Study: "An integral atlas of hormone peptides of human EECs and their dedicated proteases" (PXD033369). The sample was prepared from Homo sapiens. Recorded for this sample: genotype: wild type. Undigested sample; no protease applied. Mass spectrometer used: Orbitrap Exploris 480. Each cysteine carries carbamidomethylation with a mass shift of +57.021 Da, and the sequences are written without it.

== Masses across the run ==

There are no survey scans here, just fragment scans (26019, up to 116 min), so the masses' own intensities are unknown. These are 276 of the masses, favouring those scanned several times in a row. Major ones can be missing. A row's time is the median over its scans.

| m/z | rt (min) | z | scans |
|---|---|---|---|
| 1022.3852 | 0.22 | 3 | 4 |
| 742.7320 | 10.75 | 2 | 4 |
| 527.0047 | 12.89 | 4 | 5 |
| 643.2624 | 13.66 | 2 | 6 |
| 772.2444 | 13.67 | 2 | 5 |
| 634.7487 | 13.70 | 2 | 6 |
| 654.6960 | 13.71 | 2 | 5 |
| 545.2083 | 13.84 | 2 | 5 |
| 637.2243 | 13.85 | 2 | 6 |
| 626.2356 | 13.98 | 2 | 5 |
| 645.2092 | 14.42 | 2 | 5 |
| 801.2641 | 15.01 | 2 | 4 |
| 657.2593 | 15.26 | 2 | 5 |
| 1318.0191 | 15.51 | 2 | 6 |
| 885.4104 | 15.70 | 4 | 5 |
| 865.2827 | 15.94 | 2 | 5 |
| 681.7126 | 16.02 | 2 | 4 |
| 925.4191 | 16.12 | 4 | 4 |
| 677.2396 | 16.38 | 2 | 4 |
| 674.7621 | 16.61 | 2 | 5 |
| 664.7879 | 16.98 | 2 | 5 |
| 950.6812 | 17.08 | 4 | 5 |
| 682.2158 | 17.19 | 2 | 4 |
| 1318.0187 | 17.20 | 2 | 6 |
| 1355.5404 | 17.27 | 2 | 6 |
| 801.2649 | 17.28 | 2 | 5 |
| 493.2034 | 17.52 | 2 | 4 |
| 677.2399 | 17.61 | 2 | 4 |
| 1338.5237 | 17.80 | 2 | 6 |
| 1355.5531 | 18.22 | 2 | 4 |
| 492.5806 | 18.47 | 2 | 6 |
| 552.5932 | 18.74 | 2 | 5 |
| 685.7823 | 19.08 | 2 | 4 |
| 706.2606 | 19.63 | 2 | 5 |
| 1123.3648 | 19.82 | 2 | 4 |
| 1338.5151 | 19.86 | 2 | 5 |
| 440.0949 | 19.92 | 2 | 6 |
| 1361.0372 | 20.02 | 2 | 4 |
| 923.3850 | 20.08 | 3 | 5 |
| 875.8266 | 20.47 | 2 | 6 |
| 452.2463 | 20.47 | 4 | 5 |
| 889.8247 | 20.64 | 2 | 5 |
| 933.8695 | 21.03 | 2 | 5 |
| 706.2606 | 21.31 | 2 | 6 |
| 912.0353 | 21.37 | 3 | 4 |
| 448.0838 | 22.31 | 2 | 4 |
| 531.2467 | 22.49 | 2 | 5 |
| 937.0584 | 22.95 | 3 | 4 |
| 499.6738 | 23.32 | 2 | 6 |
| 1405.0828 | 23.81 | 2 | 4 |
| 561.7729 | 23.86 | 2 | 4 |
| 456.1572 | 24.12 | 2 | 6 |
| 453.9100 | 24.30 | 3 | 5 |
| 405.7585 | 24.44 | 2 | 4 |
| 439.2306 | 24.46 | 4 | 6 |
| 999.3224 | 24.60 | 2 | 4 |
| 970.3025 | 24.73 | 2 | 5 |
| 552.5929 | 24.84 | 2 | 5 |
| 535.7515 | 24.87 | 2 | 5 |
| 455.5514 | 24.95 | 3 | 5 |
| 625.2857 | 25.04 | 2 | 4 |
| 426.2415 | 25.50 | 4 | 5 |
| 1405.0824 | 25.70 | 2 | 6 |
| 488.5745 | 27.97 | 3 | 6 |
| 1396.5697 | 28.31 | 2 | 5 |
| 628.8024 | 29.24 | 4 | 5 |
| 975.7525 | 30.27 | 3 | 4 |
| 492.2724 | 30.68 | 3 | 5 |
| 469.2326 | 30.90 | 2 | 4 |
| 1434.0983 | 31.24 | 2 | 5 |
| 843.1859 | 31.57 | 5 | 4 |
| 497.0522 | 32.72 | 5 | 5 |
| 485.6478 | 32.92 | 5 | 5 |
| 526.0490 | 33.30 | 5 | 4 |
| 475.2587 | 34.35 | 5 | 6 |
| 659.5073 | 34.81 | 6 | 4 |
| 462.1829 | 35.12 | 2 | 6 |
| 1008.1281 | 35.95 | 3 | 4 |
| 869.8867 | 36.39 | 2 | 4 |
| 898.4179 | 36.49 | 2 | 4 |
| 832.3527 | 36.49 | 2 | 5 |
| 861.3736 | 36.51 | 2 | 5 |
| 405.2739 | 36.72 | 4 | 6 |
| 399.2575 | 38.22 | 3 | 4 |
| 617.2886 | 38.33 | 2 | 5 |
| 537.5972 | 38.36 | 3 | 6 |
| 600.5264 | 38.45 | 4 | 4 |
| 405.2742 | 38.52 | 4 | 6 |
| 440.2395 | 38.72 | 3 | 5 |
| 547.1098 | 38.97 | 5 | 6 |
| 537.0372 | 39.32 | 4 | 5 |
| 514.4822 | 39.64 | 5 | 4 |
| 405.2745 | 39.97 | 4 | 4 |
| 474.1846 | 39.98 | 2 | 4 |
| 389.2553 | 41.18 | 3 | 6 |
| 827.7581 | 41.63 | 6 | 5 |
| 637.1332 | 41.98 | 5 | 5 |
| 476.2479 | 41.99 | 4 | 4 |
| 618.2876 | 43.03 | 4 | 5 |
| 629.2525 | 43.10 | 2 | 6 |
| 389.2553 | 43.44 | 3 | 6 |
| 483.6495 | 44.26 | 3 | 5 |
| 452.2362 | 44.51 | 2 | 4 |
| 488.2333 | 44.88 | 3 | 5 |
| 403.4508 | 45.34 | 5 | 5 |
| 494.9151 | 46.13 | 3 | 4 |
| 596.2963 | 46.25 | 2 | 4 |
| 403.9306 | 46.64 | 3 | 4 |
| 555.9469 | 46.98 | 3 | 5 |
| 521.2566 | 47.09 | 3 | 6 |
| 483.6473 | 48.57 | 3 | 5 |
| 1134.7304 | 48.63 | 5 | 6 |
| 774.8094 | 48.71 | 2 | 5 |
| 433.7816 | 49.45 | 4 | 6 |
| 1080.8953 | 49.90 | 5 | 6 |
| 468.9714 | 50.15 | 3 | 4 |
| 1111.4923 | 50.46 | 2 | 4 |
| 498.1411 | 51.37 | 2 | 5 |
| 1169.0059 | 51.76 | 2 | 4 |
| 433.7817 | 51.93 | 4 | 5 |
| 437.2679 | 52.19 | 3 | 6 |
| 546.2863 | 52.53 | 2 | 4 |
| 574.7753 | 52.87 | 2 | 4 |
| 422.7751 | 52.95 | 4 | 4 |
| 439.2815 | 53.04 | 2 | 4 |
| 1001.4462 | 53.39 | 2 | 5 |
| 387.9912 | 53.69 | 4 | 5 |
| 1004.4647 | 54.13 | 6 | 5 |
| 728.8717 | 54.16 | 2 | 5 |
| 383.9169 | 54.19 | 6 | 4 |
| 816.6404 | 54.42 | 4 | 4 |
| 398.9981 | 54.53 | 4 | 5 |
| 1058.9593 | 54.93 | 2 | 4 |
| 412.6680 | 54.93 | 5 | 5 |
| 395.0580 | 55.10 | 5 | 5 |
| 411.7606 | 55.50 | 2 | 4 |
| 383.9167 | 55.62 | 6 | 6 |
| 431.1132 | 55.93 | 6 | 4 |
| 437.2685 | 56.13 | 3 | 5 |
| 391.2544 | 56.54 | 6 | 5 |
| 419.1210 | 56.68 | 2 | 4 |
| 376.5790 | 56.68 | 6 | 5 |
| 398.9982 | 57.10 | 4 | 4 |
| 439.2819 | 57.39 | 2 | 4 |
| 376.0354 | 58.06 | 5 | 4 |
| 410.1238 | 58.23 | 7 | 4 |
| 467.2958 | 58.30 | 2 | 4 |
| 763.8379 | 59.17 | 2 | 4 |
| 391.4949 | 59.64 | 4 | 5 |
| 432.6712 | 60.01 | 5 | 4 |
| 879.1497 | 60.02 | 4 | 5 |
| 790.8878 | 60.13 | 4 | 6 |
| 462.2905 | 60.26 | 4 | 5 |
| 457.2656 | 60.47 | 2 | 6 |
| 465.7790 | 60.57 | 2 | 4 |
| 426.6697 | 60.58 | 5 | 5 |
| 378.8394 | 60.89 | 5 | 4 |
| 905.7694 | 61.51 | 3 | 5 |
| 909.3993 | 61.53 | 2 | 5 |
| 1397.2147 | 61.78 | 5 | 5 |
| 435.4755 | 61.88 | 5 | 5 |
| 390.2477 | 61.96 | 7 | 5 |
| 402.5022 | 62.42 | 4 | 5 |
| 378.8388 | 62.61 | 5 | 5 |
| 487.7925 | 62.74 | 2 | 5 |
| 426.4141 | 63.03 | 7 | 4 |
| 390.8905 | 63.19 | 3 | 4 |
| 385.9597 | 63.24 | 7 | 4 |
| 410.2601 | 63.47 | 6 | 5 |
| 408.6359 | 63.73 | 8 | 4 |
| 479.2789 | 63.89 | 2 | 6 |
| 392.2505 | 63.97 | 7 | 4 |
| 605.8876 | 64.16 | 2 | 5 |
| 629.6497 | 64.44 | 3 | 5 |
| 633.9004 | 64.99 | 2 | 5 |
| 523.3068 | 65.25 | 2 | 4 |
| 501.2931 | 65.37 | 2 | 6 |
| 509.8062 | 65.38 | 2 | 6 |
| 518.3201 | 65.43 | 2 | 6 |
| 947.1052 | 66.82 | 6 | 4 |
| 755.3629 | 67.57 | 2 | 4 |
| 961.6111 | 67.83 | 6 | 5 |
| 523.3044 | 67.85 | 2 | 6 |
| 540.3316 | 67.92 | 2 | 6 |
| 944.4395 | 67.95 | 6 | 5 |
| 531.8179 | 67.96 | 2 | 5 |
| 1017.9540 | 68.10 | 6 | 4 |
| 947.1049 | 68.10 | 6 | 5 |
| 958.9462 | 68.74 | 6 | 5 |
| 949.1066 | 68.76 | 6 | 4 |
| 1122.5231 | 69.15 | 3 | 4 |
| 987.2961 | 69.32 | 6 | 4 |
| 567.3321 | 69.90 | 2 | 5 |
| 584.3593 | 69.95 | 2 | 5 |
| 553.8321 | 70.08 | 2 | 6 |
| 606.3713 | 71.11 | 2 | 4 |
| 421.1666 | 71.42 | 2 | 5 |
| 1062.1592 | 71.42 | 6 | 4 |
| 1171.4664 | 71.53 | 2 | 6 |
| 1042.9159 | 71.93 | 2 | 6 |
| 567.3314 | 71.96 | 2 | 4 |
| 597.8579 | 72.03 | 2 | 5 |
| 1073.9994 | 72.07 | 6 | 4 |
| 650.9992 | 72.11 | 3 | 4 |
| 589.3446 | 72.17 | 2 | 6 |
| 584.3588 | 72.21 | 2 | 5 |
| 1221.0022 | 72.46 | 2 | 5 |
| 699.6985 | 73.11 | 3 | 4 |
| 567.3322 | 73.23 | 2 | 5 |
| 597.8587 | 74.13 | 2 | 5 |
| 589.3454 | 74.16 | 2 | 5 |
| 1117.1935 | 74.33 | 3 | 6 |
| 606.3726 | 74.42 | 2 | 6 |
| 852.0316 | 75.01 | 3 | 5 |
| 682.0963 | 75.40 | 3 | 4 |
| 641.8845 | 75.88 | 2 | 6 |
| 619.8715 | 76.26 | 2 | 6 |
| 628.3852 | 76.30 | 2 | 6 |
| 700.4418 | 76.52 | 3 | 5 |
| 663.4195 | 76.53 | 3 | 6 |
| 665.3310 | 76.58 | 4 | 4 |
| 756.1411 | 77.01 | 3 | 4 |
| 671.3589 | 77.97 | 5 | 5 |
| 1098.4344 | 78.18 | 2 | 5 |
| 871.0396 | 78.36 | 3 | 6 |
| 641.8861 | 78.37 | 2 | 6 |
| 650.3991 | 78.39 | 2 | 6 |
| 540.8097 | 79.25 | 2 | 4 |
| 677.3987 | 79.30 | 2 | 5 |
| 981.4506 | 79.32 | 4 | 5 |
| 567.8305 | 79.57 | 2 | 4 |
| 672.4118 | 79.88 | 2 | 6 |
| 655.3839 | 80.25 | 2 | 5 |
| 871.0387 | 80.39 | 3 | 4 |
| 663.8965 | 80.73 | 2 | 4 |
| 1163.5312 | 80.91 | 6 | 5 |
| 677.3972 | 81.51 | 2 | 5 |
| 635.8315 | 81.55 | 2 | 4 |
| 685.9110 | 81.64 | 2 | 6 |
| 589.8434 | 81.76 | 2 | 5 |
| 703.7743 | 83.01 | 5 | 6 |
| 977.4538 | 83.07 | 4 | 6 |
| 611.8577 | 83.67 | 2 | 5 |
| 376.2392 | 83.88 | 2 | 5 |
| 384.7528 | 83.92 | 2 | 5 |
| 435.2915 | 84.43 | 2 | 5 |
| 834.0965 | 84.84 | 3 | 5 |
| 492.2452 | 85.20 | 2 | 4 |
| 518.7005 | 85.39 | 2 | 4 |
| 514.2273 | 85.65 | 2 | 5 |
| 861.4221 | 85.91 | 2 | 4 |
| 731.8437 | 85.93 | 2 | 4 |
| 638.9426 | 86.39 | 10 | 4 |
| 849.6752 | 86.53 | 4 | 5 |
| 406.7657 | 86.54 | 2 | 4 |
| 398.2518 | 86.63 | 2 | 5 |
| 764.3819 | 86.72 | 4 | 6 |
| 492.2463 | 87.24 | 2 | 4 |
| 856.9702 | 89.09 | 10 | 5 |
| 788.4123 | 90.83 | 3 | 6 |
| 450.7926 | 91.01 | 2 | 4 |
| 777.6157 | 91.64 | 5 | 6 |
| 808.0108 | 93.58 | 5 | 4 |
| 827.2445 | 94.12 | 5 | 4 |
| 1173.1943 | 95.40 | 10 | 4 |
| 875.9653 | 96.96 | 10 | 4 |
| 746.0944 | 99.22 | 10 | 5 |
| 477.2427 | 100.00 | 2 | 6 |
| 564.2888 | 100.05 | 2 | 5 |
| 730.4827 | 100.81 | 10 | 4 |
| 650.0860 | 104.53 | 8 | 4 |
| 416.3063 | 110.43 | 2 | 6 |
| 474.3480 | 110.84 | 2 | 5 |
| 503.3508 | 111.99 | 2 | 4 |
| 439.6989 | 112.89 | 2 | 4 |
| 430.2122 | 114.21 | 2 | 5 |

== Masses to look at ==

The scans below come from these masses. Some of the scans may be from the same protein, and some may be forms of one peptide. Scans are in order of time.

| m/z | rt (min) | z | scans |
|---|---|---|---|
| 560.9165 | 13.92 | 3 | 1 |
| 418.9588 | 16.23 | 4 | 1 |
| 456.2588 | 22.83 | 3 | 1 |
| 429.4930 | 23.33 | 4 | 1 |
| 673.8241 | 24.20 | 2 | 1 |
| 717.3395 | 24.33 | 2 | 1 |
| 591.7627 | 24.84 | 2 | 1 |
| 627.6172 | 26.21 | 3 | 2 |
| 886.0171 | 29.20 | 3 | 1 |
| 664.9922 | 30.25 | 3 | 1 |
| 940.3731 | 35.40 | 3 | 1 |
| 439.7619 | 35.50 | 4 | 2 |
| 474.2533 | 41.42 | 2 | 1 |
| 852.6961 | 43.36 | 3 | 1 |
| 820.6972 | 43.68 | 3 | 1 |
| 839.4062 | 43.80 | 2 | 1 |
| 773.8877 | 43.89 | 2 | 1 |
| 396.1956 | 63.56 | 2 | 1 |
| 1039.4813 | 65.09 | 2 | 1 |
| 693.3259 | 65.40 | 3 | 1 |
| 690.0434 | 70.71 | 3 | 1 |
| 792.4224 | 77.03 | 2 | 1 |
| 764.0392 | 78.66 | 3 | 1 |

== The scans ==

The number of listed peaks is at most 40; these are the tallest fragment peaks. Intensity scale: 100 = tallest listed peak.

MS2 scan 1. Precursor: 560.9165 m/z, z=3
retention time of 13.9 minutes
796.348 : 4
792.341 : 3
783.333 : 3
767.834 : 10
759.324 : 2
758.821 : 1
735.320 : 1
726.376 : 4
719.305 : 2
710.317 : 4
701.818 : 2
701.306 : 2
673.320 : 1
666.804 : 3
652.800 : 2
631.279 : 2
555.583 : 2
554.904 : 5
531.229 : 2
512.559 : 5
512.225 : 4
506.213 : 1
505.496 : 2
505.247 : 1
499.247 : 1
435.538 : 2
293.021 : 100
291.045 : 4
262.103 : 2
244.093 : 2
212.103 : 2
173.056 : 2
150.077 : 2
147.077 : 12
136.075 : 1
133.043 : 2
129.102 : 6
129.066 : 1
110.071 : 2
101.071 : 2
Match: PNMRVQKCSCASDGA, confident, 99%
Source protein: Left-right determination factor 1 (LEFTY1, O75610) (or a close relative)
Annotated peaks:
ion	m/z
y2	147.077
y3	262.103
y13++	735.320
y14++	792.341
b2	212.103
b4	499.247
b6	726.376
b10++	631.279
b11++	666.804
b12++	710.317
b13++	767.834
b14++	796.348
y2-H2O	129.066
y3-H2O	244.093
y14-H2O++	783.333
b12-H2O++	701.306
b13-H2O++	758.821
b13-NH3++	759.324
prec-H2O+++	554.904
imm(Q)	101.071
imm(C(cam))	133.043

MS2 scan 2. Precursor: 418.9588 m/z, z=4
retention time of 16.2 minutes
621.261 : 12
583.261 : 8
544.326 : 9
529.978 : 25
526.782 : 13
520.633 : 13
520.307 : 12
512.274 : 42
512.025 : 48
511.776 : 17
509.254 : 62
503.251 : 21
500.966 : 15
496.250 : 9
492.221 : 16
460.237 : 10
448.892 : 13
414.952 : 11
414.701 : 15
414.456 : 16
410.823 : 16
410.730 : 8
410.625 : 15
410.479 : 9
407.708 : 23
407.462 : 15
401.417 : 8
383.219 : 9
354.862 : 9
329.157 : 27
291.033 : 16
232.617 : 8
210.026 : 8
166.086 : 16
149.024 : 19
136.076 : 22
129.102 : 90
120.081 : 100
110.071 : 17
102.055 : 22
Match: GRDYEKNKVCKEF, confident, 99%
Source protein: Vitamin D-binding protein (GC, P02774)
Annotated peaks:
ion	m/z
y1	166.086
y4	583.261
y8++	526.782
y10+++	448.892
b3	329.157
b4	492.221
b5	621.261
b8++	496.250
b11+++	460.237
b12+++	503.251
prec-H2O++++	414.456
prec-NH3++++	414.701
imm(E)	102.055
imm(F)	120.081
imm(Y)	136.076
prec-NH3++++ isotope	414.952

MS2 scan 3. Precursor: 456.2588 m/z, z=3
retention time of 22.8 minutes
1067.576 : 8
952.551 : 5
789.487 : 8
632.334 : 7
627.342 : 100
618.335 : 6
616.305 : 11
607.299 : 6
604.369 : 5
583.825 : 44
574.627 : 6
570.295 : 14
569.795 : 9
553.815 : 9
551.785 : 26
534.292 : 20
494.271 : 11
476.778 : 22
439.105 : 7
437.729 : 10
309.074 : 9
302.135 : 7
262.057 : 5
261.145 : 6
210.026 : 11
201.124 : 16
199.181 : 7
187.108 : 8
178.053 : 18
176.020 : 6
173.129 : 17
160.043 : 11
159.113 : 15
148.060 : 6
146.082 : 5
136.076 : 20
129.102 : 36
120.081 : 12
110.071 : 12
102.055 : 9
Match: LSVDYGKKSKLE, confident, 99%
Source protein: Tubulin alpha-1B chain (TUBA1B, P68363) (or a close relative)
Annotated peaks:
ion	m/z
y1	148.060
y2	261.145
y5	604.369
y7	789.487
y8	952.551
y8++	476.778
y9	1067.576
y9++	534.292
y10++	583.825
y11++	627.342
b2	201.124
b10++	553.815
y11-H2O++	618.335
a2	173.129
internal SV-CO	159.113
internal SV	187.108
internal SVD	302.135
imm(E)	102.055
imm(Y)	136.076

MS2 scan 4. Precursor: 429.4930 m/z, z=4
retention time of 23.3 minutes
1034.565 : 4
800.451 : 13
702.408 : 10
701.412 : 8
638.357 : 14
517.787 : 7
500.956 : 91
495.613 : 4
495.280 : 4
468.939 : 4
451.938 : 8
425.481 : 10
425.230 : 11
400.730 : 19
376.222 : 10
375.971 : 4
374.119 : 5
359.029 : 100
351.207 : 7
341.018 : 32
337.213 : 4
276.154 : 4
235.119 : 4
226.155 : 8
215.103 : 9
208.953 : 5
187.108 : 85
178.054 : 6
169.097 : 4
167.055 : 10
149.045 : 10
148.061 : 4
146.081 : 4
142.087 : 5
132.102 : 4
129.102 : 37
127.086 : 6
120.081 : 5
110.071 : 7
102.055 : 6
Match: DVPKLQPHPGLEKKE, confident, 99%
Source protein: Malectin (MLEC, Q14165)
Annotated peaks:
ion	m/z
y1	148.061
y2	276.154
y7	800.451
y7++	400.730
y9	1034.565
y9++	517.787
y11++	638.357
y12++	702.408
y13+++	500.956
y13++++	375.971
b2	215.103
a2	187.108
internal PK	226.155
internal PH	235.119
internal PKLQPH	701.412
imm(E)	102.055
imm(H)	110.071

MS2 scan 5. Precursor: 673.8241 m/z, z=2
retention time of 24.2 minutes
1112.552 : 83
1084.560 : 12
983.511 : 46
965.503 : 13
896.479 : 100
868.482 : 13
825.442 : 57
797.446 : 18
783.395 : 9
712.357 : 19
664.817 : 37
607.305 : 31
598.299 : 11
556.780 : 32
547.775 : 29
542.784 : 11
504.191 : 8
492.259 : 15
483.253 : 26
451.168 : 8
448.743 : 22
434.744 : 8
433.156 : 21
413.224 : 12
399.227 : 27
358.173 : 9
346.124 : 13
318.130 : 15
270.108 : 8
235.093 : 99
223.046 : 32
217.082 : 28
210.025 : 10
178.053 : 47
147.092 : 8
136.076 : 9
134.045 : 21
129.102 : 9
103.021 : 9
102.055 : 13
Match: LGPRQCIASETD, confident, 99%
Source protein: Left-right determination factor 1 (LEFTY1, O75610)
Annotated peaks:
ion	m/z
y1	134.045
y2	235.093
y4	451.168
b6	712.357
b7	825.442
b7++	413.224
b8	896.479
b8++	448.743
b9	983.511
b9++	492.259
b10	1112.552
b10++	556.780
b11++	607.305
y2-H2O	217.082
y3-H2O	346.124
y4-H2O	433.156
y5-H2O	504.191
b9-H2O	965.503
b9-H2O++	483.253
b10-H2O++	547.775
b11-H2O++	598.299
a7	797.446
a8	868.482
a10	1084.560
prec-H2O++	664.817
internal SET	318.130
imm(E)	102.055

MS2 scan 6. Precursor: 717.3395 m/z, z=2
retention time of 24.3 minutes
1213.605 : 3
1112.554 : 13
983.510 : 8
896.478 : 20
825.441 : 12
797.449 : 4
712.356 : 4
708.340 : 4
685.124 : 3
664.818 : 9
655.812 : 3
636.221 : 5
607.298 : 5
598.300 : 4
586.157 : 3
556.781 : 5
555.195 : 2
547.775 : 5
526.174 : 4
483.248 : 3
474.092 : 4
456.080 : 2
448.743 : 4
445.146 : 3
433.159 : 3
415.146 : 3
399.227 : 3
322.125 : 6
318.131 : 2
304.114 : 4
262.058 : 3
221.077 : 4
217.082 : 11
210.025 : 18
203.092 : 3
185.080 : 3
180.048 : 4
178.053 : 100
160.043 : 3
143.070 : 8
Compared with scan 5, this peptide measures about 87.03 Da heavier. The peaks in common include scan 5's b6, b7, b8, b8++, b9, b10, b10++ and b11++. Moved by the same mass: that scan's y1 to 221.077 (y2 here), y2 to 322.125 (y3 here).
Match: LGPRQCIASETDS, confident, 99%
Source protein: Left-right determination factor 1 (LEFTY1, O75610)
Annotated peaks:
ion	m/z
y2	221.077
y3	322.125
b6	712.356
b7	825.441
b8	896.478
b8++	448.743
b9	983.510
b10	1112.554
b10++	556.781
b11	1213.605
b11++	607.298
b12++	664.818
y3-H2O	304.114
y4-H2O	433.159
b10-H2O++	547.775
b11-H2O++	598.300
b12-H2O++	655.812
a7	797.449
prec-H2O++	708.340
internal SET	318.131

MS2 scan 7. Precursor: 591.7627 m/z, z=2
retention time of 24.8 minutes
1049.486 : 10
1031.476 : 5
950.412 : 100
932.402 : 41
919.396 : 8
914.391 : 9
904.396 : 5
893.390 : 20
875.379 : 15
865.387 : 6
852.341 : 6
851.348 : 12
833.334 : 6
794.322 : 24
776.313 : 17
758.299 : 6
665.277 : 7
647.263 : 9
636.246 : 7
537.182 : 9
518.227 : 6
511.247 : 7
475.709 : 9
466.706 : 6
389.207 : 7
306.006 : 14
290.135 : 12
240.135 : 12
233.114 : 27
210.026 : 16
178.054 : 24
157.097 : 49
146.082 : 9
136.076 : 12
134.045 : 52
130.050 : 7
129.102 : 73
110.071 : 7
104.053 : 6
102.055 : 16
Match: EKDYEEVGVD, confident, 99%
Source protein: Tubulin alpha-1B chain (TUBA1B, P68363) (or a close relative)
Annotated peaks:
ion	m/z
y1	134.045
y2	233.114
y3	290.135
y4	389.207
b5	665.277
b6	794.322
b7	893.390
b8	950.412
b8++	475.709
b9	1049.486
b2-H2O	240.135
b4-H2O	518.227
b5-H2O	647.263
b6-H2O	776.313
b7-H2O	875.379
b8-H2O	932.402
b8-H2O++	466.706
b9-H2O	1031.476
a1	102.055
internal VG-CO	129.102
internal VG	157.097
internal DYEE	537.182
imm(Y)	136.076

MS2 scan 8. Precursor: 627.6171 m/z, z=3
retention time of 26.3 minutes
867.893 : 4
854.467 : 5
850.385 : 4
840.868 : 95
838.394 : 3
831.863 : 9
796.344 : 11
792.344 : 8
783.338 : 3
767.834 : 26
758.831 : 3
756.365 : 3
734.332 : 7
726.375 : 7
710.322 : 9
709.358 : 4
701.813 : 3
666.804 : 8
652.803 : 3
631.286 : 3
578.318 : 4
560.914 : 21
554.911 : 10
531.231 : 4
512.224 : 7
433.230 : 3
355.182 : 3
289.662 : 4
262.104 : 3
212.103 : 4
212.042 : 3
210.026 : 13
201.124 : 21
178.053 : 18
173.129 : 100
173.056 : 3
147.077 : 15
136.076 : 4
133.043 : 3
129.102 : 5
Relative to scan 1, this peptide measures about 200.10 Da heavier. The peaks in common include scan 1's y2, y3 and y14++. Shifted by that mass, divided by the ion's charge: scan 1's b13++ to 867.893 (b15++ here).
Match: SLPNMRVQKCSCASDGA, probable, 90%
Source protein: Left-right determination factor 1 (LEFTY1, O75610) (or a close relative)
Annotated peaks:
ion	m/z
y2	147.077
y3	262.104
y14++	792.344
y15++	840.868
y15+++	560.914
b2	201.124
b15++	867.893
y14-H2O++	783.338
y15-H2O++	831.863
a2	173.129
internal DG	173.056
internal PN	212.103
internal PNMRVQ	726.375
imm(C(cam))	133.043

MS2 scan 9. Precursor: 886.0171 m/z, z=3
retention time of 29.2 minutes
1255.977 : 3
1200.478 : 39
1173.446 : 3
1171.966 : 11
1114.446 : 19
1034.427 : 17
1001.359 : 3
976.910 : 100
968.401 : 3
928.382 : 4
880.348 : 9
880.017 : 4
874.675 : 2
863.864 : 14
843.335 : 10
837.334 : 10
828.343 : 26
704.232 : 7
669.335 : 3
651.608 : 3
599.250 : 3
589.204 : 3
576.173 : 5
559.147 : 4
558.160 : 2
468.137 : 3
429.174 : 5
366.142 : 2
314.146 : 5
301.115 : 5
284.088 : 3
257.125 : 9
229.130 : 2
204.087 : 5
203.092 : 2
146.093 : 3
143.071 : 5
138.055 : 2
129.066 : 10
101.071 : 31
Match: GAQGDCDPEAPMTEGTRCCRQEM, probable, 90%
Source protein: Left-right determination factor 1 (LEFTY1, O75610) (or a close relative)
Annotated peaks:
ion	m/z
y9++	599.250
y13++	828.343
y14++	863.864
y15++	928.382
y16++	976.910
y17++	1034.427
y18++	1114.446
y21+++	843.335
b2	129.066
b3	257.125
b4	314.146
b5	429.174
b6	589.204
b7	704.232
b10	1001.359
y16-NH3++	968.401
y21-NH3++	1255.977
a2	101.071
a3	229.130
prec-H2O+++	880.017
prec-NH3+++	880.348
internal QGD	301.115

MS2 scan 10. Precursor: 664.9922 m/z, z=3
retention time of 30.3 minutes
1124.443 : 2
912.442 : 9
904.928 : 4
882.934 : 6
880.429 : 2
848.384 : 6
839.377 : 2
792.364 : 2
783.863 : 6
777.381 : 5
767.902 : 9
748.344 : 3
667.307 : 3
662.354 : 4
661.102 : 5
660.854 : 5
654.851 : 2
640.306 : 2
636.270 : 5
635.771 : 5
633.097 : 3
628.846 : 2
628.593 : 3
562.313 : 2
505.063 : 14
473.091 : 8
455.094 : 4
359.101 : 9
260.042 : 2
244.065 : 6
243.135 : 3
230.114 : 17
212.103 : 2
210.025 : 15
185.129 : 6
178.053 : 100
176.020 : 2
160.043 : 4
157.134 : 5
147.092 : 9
Match: LAIEASEAAEQGRPPEHTS, probable, 90%
Source protein: Importin subunit beta-1 (KPNB1, Q14974)
Annotated peaks:
ion	m/z
y6	667.307
y8	880.429
y12++	640.306
y14++	748.344
y15++	783.863
y16++	848.384
y17++	904.928
b2	185.129
y16-H2O++	839.377
a2	157.134

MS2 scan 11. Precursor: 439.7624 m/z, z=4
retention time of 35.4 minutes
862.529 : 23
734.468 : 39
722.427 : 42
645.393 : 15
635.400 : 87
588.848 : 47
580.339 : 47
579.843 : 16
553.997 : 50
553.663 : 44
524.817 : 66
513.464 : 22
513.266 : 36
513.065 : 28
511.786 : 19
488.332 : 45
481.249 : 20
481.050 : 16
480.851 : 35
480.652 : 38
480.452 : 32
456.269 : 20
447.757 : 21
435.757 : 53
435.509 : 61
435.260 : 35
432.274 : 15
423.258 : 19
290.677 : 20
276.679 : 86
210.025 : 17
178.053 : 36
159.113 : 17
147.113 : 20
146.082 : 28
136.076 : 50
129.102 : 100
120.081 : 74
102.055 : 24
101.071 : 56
Match: PSKGPLQSVQVFGRKK, confident, 99%
Source protein: Small ribosomal subunit protein uS9 (RPS16, P62249)
Annotated peaks:
ion	m/z
y1	147.113
y4	488.332
y5	635.400
y6	734.468
y7	862.529
y9++	524.817
y10++	588.848
y11++	645.393
y13++	722.427
y15+++	553.663
b6++	290.677
b9++	447.757
b10++	511.786
y1-H2O	129.102
y7-NH3++	423.258
y10-H2O++	579.843
prec-H2O++++	435.260
prec-NH3++++	435.509
imm(Q)	101.071
imm(F)	120.081
prec-NH3++++ isotope	435.757
y15+++ isotope	553.997

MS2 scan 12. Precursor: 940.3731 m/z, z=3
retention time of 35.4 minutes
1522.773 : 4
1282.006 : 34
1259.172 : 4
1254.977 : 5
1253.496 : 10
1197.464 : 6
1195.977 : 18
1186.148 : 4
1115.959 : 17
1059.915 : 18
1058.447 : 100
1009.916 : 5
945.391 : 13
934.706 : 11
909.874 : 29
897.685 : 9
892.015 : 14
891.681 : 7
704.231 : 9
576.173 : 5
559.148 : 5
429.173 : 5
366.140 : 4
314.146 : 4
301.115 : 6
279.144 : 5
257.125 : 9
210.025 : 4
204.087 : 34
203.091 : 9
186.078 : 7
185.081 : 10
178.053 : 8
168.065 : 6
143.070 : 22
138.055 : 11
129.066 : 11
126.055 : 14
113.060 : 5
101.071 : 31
Compared with scan 9, this peptide measures about 163.07 Da heavier. Recurring here: that scan's b2, b3, b4, b5 and b7. Moved by the same mass, divided by the ion's charge: that scan's y13++ to 909.874 (y14++ here), y14++ to 945.391 (y15++ here), y15++ to 1009.916 (y16++ here), y16++ to 1058.447 (y17++ here), y17++ to 1115.959 (y18++ here).
Match: GAQGDCDPEAPMTEGTRCCRQEMY, probable, 90%
Source protein: Left-right determination factor 1 (LEFTY1, O75610) (or a close relative)
Annotated peaks:
ion	m/z
y14++	909.874
y15++	945.391
y16++	1009.916
y17++	1058.447
y18++	1115.959
y19++	1195.977
y21++	1282.006
y22+++	897.685
b2	129.066
b3	257.125
b4	314.146
b5	429.173
b7	704.231
a2	101.071
internal QGD	301.115

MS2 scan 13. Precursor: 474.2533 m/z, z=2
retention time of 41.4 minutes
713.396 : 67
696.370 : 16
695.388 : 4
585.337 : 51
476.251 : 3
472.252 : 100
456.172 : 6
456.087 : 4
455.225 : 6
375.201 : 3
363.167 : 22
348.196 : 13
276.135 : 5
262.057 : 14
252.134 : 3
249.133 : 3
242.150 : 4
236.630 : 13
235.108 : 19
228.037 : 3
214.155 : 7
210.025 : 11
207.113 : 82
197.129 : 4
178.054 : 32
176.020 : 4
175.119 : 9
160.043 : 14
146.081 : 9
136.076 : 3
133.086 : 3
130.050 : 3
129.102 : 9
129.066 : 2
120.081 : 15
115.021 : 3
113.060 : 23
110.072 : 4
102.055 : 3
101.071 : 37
Match: FSQLPAVW, probable, 95%
Source protein: T-cell leukemia/lymphoma protein 1B (TCL1B, O95988)
Annotated peaks:
ion	m/z
y3	375.201
y4	472.252
y5	585.337
y6	713.396
b2	235.108
b3	363.167
b4	476.251
y6-NH3	696.370
a2	207.113
internal QL-CO	214.155
internal QL	242.150
imm(Q)	101.071
imm(F)	120.081

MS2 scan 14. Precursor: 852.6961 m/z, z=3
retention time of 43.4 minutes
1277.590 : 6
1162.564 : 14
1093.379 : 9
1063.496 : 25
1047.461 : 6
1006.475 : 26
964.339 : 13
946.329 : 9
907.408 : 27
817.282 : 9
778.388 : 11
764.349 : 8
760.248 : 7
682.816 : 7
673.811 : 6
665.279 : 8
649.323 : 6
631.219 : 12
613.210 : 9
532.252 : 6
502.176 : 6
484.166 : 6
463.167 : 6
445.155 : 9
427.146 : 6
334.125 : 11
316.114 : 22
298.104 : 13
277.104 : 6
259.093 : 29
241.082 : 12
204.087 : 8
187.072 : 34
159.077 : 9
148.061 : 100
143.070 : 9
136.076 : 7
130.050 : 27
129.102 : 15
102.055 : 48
Match: LEKDYEEVGVDSVEGEGEEEGEE, confident, 99%
Source protein: Tubulin alpha-1B chain (TUBA1B, P68363) (or a close relative)
Annotated peaks:
ion	m/z
y1	148.061
y2	277.104
y3	334.125
y4	463.167
y9	964.339
y10	1093.379
b5	649.323
b7	907.408
b8	1006.475
b9	1063.496
b9++	532.252
b10	1162.564
b11	1277.590
b12++	682.816
b19++	1047.461
y1-H2O	130.050
y2-H2O	259.093
y3-H2O	316.114
y4-H2O	445.155
y9-H2O	946.329
b12-H2O++	673.811
internal EG-CO	159.077
internal EG	187.072
imm(E)	102.055
imm(Y)	136.076

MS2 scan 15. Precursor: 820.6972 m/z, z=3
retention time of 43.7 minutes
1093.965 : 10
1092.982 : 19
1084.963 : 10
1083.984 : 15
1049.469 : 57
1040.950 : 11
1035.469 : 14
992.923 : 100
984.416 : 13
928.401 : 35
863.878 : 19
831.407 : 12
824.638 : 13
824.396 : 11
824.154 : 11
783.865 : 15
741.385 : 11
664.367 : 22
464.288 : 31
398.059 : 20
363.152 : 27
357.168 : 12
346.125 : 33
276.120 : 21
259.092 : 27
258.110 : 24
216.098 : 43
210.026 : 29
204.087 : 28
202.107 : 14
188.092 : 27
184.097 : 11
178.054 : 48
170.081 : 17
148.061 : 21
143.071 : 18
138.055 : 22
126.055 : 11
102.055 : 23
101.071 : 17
Match: LDICSKNPCHNGGLCEEISQE, probable, 90%
Source protein: Lactadherin (MFGE8, Q08431)
Annotated peaks:
ion	m/z
y1	148.061
y2	276.120
y3	363.152
b7	831.407
b14++	783.865
b15++	863.878
b16++	928.401
b17++	992.923
b18++	1049.469
b19++	1092.982
y2-H2O	258.110
y2-NH3	259.092
y3-NH3	346.125
b17-NH3++	984.416
b18-NH3++	1040.950
b19-H2O++	1083.984
internal SQ	216.098
imm(Q)	101.071
imm(E)	102.055

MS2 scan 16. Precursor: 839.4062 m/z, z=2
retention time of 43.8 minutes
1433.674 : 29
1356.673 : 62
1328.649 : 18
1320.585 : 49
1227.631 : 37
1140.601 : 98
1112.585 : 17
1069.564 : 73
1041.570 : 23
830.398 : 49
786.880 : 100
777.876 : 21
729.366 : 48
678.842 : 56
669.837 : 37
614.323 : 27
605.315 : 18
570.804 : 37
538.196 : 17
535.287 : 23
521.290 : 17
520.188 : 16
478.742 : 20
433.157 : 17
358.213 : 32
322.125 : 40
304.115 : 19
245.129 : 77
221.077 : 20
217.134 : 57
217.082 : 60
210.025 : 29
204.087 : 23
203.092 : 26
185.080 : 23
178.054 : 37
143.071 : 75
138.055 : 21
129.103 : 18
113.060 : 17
Against scan 6, the neutral mass is about 244.13 Da heavier. Recurring here: that scan's y2 and y3. Moved by the same mass, divided by the ion's charge: scan 6's b7 to 1069.564 (b9 here), b8 to 1140.601 (b10 here), b8++ to 570.804 (b10++ here), b9 to 1227.631 (b11 here), b10 to 1356.673 (b12 here).
Match: PFLGPRQCIASETDS, probable, 90%
Source protein: Left-right determination factor 1 (LEFTY1, O75610)
Annotated peaks:
ion	m/z
y2	221.077
y3	322.125
y5	538.196
y12	1320.585
y13	1433.674
b2	245.129
b3	358.213
b8++	478.742
b9	1069.564
b9++	535.287
b10	1140.601
b10++	570.804
b11	1227.631
b11++	614.323
b12	1356.673
b12++	678.842
b13++	729.366
b14++	786.880
y3-H2O	304.115
y4-H2O	433.157
y5-H2O	520.188
b11-H2O++	605.315
b12-H2O++	669.837
b14-H2O++	777.876
a2	217.134
a9	1041.570
prec-H2O++	830.398
internal SE	217.082

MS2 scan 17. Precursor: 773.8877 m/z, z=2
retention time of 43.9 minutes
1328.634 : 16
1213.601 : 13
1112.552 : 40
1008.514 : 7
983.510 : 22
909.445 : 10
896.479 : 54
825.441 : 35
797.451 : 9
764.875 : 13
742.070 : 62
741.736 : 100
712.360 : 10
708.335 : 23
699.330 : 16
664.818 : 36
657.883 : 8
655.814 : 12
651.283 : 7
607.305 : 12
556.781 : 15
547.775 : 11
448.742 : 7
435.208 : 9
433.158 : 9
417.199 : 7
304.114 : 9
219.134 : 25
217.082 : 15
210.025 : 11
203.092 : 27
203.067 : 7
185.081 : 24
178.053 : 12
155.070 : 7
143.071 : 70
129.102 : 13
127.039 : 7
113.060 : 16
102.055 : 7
Against scan 6, this peptide measures about 113.10 Da heavier. The peaks in common include that scan's b8, b8++, b9, b10, b10++, b11, b11++ and b12++.
Match: LGPRQCIASETDSL, probable, 90%
Source protein: Left-right determination factor 1 (LEFTY1, O75610)
Annotated peaks:
ion	m/z
y2	219.134
y4	435.208
y6	651.283
b6	712.360
b7	825.441
b8	896.479
b8++	448.742
b9	983.510
b10	1112.552
b10++	556.781
b11	1213.601
b11++	607.305
b12	1328.634
b12++	664.818
b13++	708.335
y4-H2O	417.199
b10-H2O++	547.775
b12-H2O++	655.814
b13-H2O++	699.330
a7	797.451
prec-H2O++	764.875
internal DS	203.067
internal SE	217.082
internal TDS	304.114
internal SETD	433.158
imm(E)	102.055

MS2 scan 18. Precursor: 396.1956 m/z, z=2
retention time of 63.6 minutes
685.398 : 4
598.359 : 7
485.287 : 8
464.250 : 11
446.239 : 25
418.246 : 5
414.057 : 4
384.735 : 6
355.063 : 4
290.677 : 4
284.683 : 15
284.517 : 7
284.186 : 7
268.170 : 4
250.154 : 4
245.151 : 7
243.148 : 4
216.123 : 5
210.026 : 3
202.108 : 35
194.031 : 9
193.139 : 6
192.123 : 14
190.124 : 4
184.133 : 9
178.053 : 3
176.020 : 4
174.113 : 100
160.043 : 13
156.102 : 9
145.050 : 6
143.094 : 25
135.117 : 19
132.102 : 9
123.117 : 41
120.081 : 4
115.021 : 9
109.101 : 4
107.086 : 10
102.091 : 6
Match: not identified

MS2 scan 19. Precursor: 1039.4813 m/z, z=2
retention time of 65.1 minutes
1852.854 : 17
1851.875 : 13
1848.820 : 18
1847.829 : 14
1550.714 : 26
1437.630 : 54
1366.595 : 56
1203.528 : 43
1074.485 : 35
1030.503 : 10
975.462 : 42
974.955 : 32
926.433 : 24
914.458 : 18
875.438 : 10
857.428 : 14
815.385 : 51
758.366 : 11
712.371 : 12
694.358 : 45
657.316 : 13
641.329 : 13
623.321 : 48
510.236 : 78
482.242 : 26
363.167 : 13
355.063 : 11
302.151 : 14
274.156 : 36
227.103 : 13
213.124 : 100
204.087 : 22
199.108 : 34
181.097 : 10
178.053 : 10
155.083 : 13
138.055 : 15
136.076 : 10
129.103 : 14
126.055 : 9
Match: EPPGFLAYECVGTCRQPP, confident, 99%
Source protein: Left-right determination factor 1 (LEFTY1, O75610)
Annotated peaks:
ion	m/z
y2	213.124
y5	657.316
y6	758.366
y7	815.385
y8	914.458
y9	1074.485
y10	1203.528
y11	1366.595
y12	1437.630
y13	1550.714
y16	1851.875
y16++	926.433
y17++	974.955
b2	227.103
b6	641.329
b7	712.371
b8	875.438
b4-H2O	363.167
b5-H2O	510.236
b6-H2O	623.321
b7-H2O	694.358
b8-H2O	857.428
b16-H2O	1847.829
b16-NH3	1848.820
a2	199.108
internal PG	155.083
internal PGF	302.151
imm(Y)	136.076
y17++ isotope	975.462

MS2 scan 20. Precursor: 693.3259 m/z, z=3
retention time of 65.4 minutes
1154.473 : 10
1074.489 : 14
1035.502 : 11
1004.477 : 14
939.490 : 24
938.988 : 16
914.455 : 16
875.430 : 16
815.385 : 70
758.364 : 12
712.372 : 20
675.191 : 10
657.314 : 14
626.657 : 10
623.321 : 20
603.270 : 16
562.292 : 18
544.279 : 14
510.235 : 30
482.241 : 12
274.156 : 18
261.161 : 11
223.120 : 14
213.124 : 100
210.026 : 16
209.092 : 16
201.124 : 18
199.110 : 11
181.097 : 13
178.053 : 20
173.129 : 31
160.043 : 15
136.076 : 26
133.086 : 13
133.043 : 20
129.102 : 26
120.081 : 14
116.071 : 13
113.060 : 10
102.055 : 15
The same neutral mass as scan 19, at another charge and at about the same time. Shared peaks include that scan's b7, b8, y2, y5, y6, y7, y8 and y9.
Match: EPPGFLAYECVGTCRQPP, confident, 99%
Source protein: Left-right determination factor 1 (LEFTY1, O75610)
Annotated peaks:
ion	m/z
y1	116.071
y2	213.124
y5	657.314
y6	758.364
y7	815.385
y8	914.455
y9	1074.489
b7	712.372
b8	875.430
b9	1004.477
b2-H2O	209.092
b5-H2O	510.235
b6-H2O	623.321
a1	102.055
a2	199.110
internal FL	261.161
imm(F)	120.081
imm(C(cam))	133.043
imm(Y)	136.076

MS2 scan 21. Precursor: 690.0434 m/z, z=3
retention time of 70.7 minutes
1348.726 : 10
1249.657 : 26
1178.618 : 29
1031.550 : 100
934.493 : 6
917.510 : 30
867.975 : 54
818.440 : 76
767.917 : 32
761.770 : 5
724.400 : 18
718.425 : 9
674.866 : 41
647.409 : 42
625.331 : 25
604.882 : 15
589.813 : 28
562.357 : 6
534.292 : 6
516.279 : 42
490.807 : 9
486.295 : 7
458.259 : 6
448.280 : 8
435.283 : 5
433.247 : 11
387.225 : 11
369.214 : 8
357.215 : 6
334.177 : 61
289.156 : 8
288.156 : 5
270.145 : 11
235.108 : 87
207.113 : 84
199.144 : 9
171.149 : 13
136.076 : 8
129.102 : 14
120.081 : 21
Match: SFVVTSVVAFPTDSKTVQR, confident, 99%
Source protein: Suppressor of tumorigenicity 14 protein (ST14, Q9Y5Y6)
Annotated peaks:
ion	m/z
y6	718.425
y8	934.493
y9	1031.550
y9++	516.279
y10	1178.618
y10++	589.813
y11	1249.657
y11++	625.331
y12	1348.726
y12++	674.866
y13++	724.400
y14++	767.917
y15++	818.440
y16++	867.975
y17++	917.510
b2	235.108
b3	334.177
b4	433.247
b5	534.292
a2	207.113
internal VV-CO	171.149
internal VV	199.144
internal VTS-H2O	270.145
internal VTS	288.156
internal SVVA	357.215
internal VVTS	387.225
imm(F)	120.081

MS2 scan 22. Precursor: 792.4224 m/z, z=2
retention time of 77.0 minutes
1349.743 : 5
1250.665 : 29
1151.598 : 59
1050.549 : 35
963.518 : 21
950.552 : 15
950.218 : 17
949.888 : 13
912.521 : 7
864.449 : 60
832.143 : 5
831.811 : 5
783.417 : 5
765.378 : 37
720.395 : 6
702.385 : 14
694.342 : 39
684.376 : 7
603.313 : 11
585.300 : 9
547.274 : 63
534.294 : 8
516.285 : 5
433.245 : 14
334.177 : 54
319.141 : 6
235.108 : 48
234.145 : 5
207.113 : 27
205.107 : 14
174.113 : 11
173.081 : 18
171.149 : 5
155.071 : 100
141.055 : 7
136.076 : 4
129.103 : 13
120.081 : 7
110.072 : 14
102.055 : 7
Against scan 21, this peptide measures about 484.28 Da lighter. The peaks in common include scan 21's b2, b3, b4 and b5. Moved by the same mass: that scan's y6 to 234.145 (y2 here), y9 to 547.274 (y5 here), y10 to 694.342 (y6 here), y11 to 765.378 (y7 here), y12 to 864.449 (y8 here).
Match: SFVVTSVVAFPTDSK, confident, 99%
Source protein: Suppressor of tumorigenicity 14 protein (ST14, Q9Y5Y6)
Annotated peaks:
ion	m/z
y2	234.145
y5	547.274
y6	694.342
y7	765.378
y8	864.449
y9	963.518
y10	1050.549
y11	1151.598
y12	1250.665
y13	1349.743
b2	235.108
b3	334.177
b4	433.245
b5	534.294
b7	720.395
y1-H2O	129.103
b5-H2O	516.285
b6-H2O	603.313
b7-H2O	702.385
a2	207.113
prec-H2O++	783.417
imm(F)	120.081

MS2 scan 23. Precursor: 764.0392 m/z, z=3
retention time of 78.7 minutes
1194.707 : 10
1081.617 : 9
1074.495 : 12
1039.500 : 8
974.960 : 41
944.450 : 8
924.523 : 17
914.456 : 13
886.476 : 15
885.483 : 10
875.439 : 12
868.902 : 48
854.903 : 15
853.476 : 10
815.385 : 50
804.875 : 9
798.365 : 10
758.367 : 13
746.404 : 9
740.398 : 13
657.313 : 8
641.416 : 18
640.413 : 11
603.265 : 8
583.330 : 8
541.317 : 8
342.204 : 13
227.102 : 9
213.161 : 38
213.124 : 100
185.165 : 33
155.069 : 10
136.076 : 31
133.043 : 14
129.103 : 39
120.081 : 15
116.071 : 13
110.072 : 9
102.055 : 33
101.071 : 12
Compared with scan 20, this peptide measures about 212.14 Da heavier. The peaks in common include scan 20's y1, y2, y5, y6, y7, y8 and y9. Shifted by that mass: that scan's b7 to 924.523 (b9 here).
Match: VLEPPGFLAYECVGTCRQPP, confident, 99%
Source protein: Left-right determination factor 1 (LEFTY1, O75610)
Annotated peaks:
ion	m/z
y1	116.071
y2	213.124
y5	657.313
y6	758.367
y7	815.385
y8	914.456
y9	1074.495
y17++	974.960
b2	213.161
b3	342.204
b7	740.398
b9	924.523
b18++	1039.500
y7-NH3	798.365
y15-H2O++	868.902
a2	185.165
internal EP	227.102
internal PPGFLA	583.330
imm(Q)	101.071
imm(E)	102.055
imm(F)	120.081
imm(C(cam))	133.043
imm(Y)	136.076

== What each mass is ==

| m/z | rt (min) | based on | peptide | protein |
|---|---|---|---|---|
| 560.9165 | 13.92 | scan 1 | PNMRVQKCSCASDGA | LEFTY1 (or a close relative) |
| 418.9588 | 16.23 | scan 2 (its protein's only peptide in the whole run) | GRDYEKNKVCKEF | GC (rests on one peptide) |
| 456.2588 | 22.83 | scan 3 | LSVDYGKKSKLE | TUBA1B (or a close relative) |
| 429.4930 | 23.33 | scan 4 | DVPKLQPHPGLEKKE | MLEC |
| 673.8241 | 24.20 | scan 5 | LGPRQCIASETD | LEFTY1 |
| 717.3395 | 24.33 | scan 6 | LGPRQCIASETDS | LEFTY1 |
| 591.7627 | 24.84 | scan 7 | EKDYEEVGVD | TUBA1B (or a close relative) |
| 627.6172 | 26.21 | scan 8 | SLPNMRVQKCSCASDGA | LEFTY1 (or a close relative) |
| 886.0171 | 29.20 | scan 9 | GAQGDCDPEAPMTEGTRCCRQEM | LEFTY1 (or a close relative) |
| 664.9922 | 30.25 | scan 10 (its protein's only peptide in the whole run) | LAIEASEAAEQGRPPEHTS | KPNB1 (rests on one peptide) |
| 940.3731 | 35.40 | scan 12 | GAQGDCDPEAPMTEGTRCCRQEMY | LEFTY1 (or a close relative) |
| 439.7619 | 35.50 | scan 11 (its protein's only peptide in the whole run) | PSKGPLQSVQVFGRKK | RPS16 (rests on one peptide) |
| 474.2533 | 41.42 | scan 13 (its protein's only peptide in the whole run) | FSQLPAVW | TCL1B (rests on one peptide) |
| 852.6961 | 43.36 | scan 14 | LEKDYEEVGVDSVEGEGEEEGEE | TUBA1B (or a close relative) |
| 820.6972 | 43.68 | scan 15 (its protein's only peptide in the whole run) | LDICSKNPCHNGGLCEEISQE | MFGE8 (rests on one peptide) |
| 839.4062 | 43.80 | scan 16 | PFLGPRQCIASETDS | LEFTY1 |
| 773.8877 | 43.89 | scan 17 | LGPRQCIASETDSL | LEFTY1 |
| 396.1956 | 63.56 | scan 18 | not assigned | - |
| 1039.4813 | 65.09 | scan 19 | EPPGFLAYECVGTCRQPP | LEFTY1 |
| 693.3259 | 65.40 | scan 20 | EPPGFLAYECVGTCRQPP | LEFTY1 |
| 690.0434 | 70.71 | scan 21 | SFVVTSVVAFPTDSKTVQR | ST14 |
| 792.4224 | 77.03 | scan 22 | SFVVTSVVAFPTDSK | ST14 |
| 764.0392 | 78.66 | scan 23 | VLEPPGFLAYECVGTCRQPP | LEFTY1 |

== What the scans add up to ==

- Scans 1, 5, 6, 8, 9, 12, 16, 17, 19, 20 and 23: 10 peptides of Left-right determination factor 1 (LEFTY1, O75610). These scans cover residues 246-269, 282-301, 309-324 and 342-358 of its 366 residues. 4 of the peptides could also come from a close relative.
- Scans 3, 7 and 14: 3 peptides of Tubulin alpha-1B chain (TUBA1B, P68363). These scans cover residues 157-168 and 428-450 of its 451 residues. Each could also come from a close relative.
- Scans 21 and 22: 2 peptides of Suppressor of tumorigenicity 14 protein (ST14, Q9Y5Y6). These scans cover residues 190-208 of its 855 residues.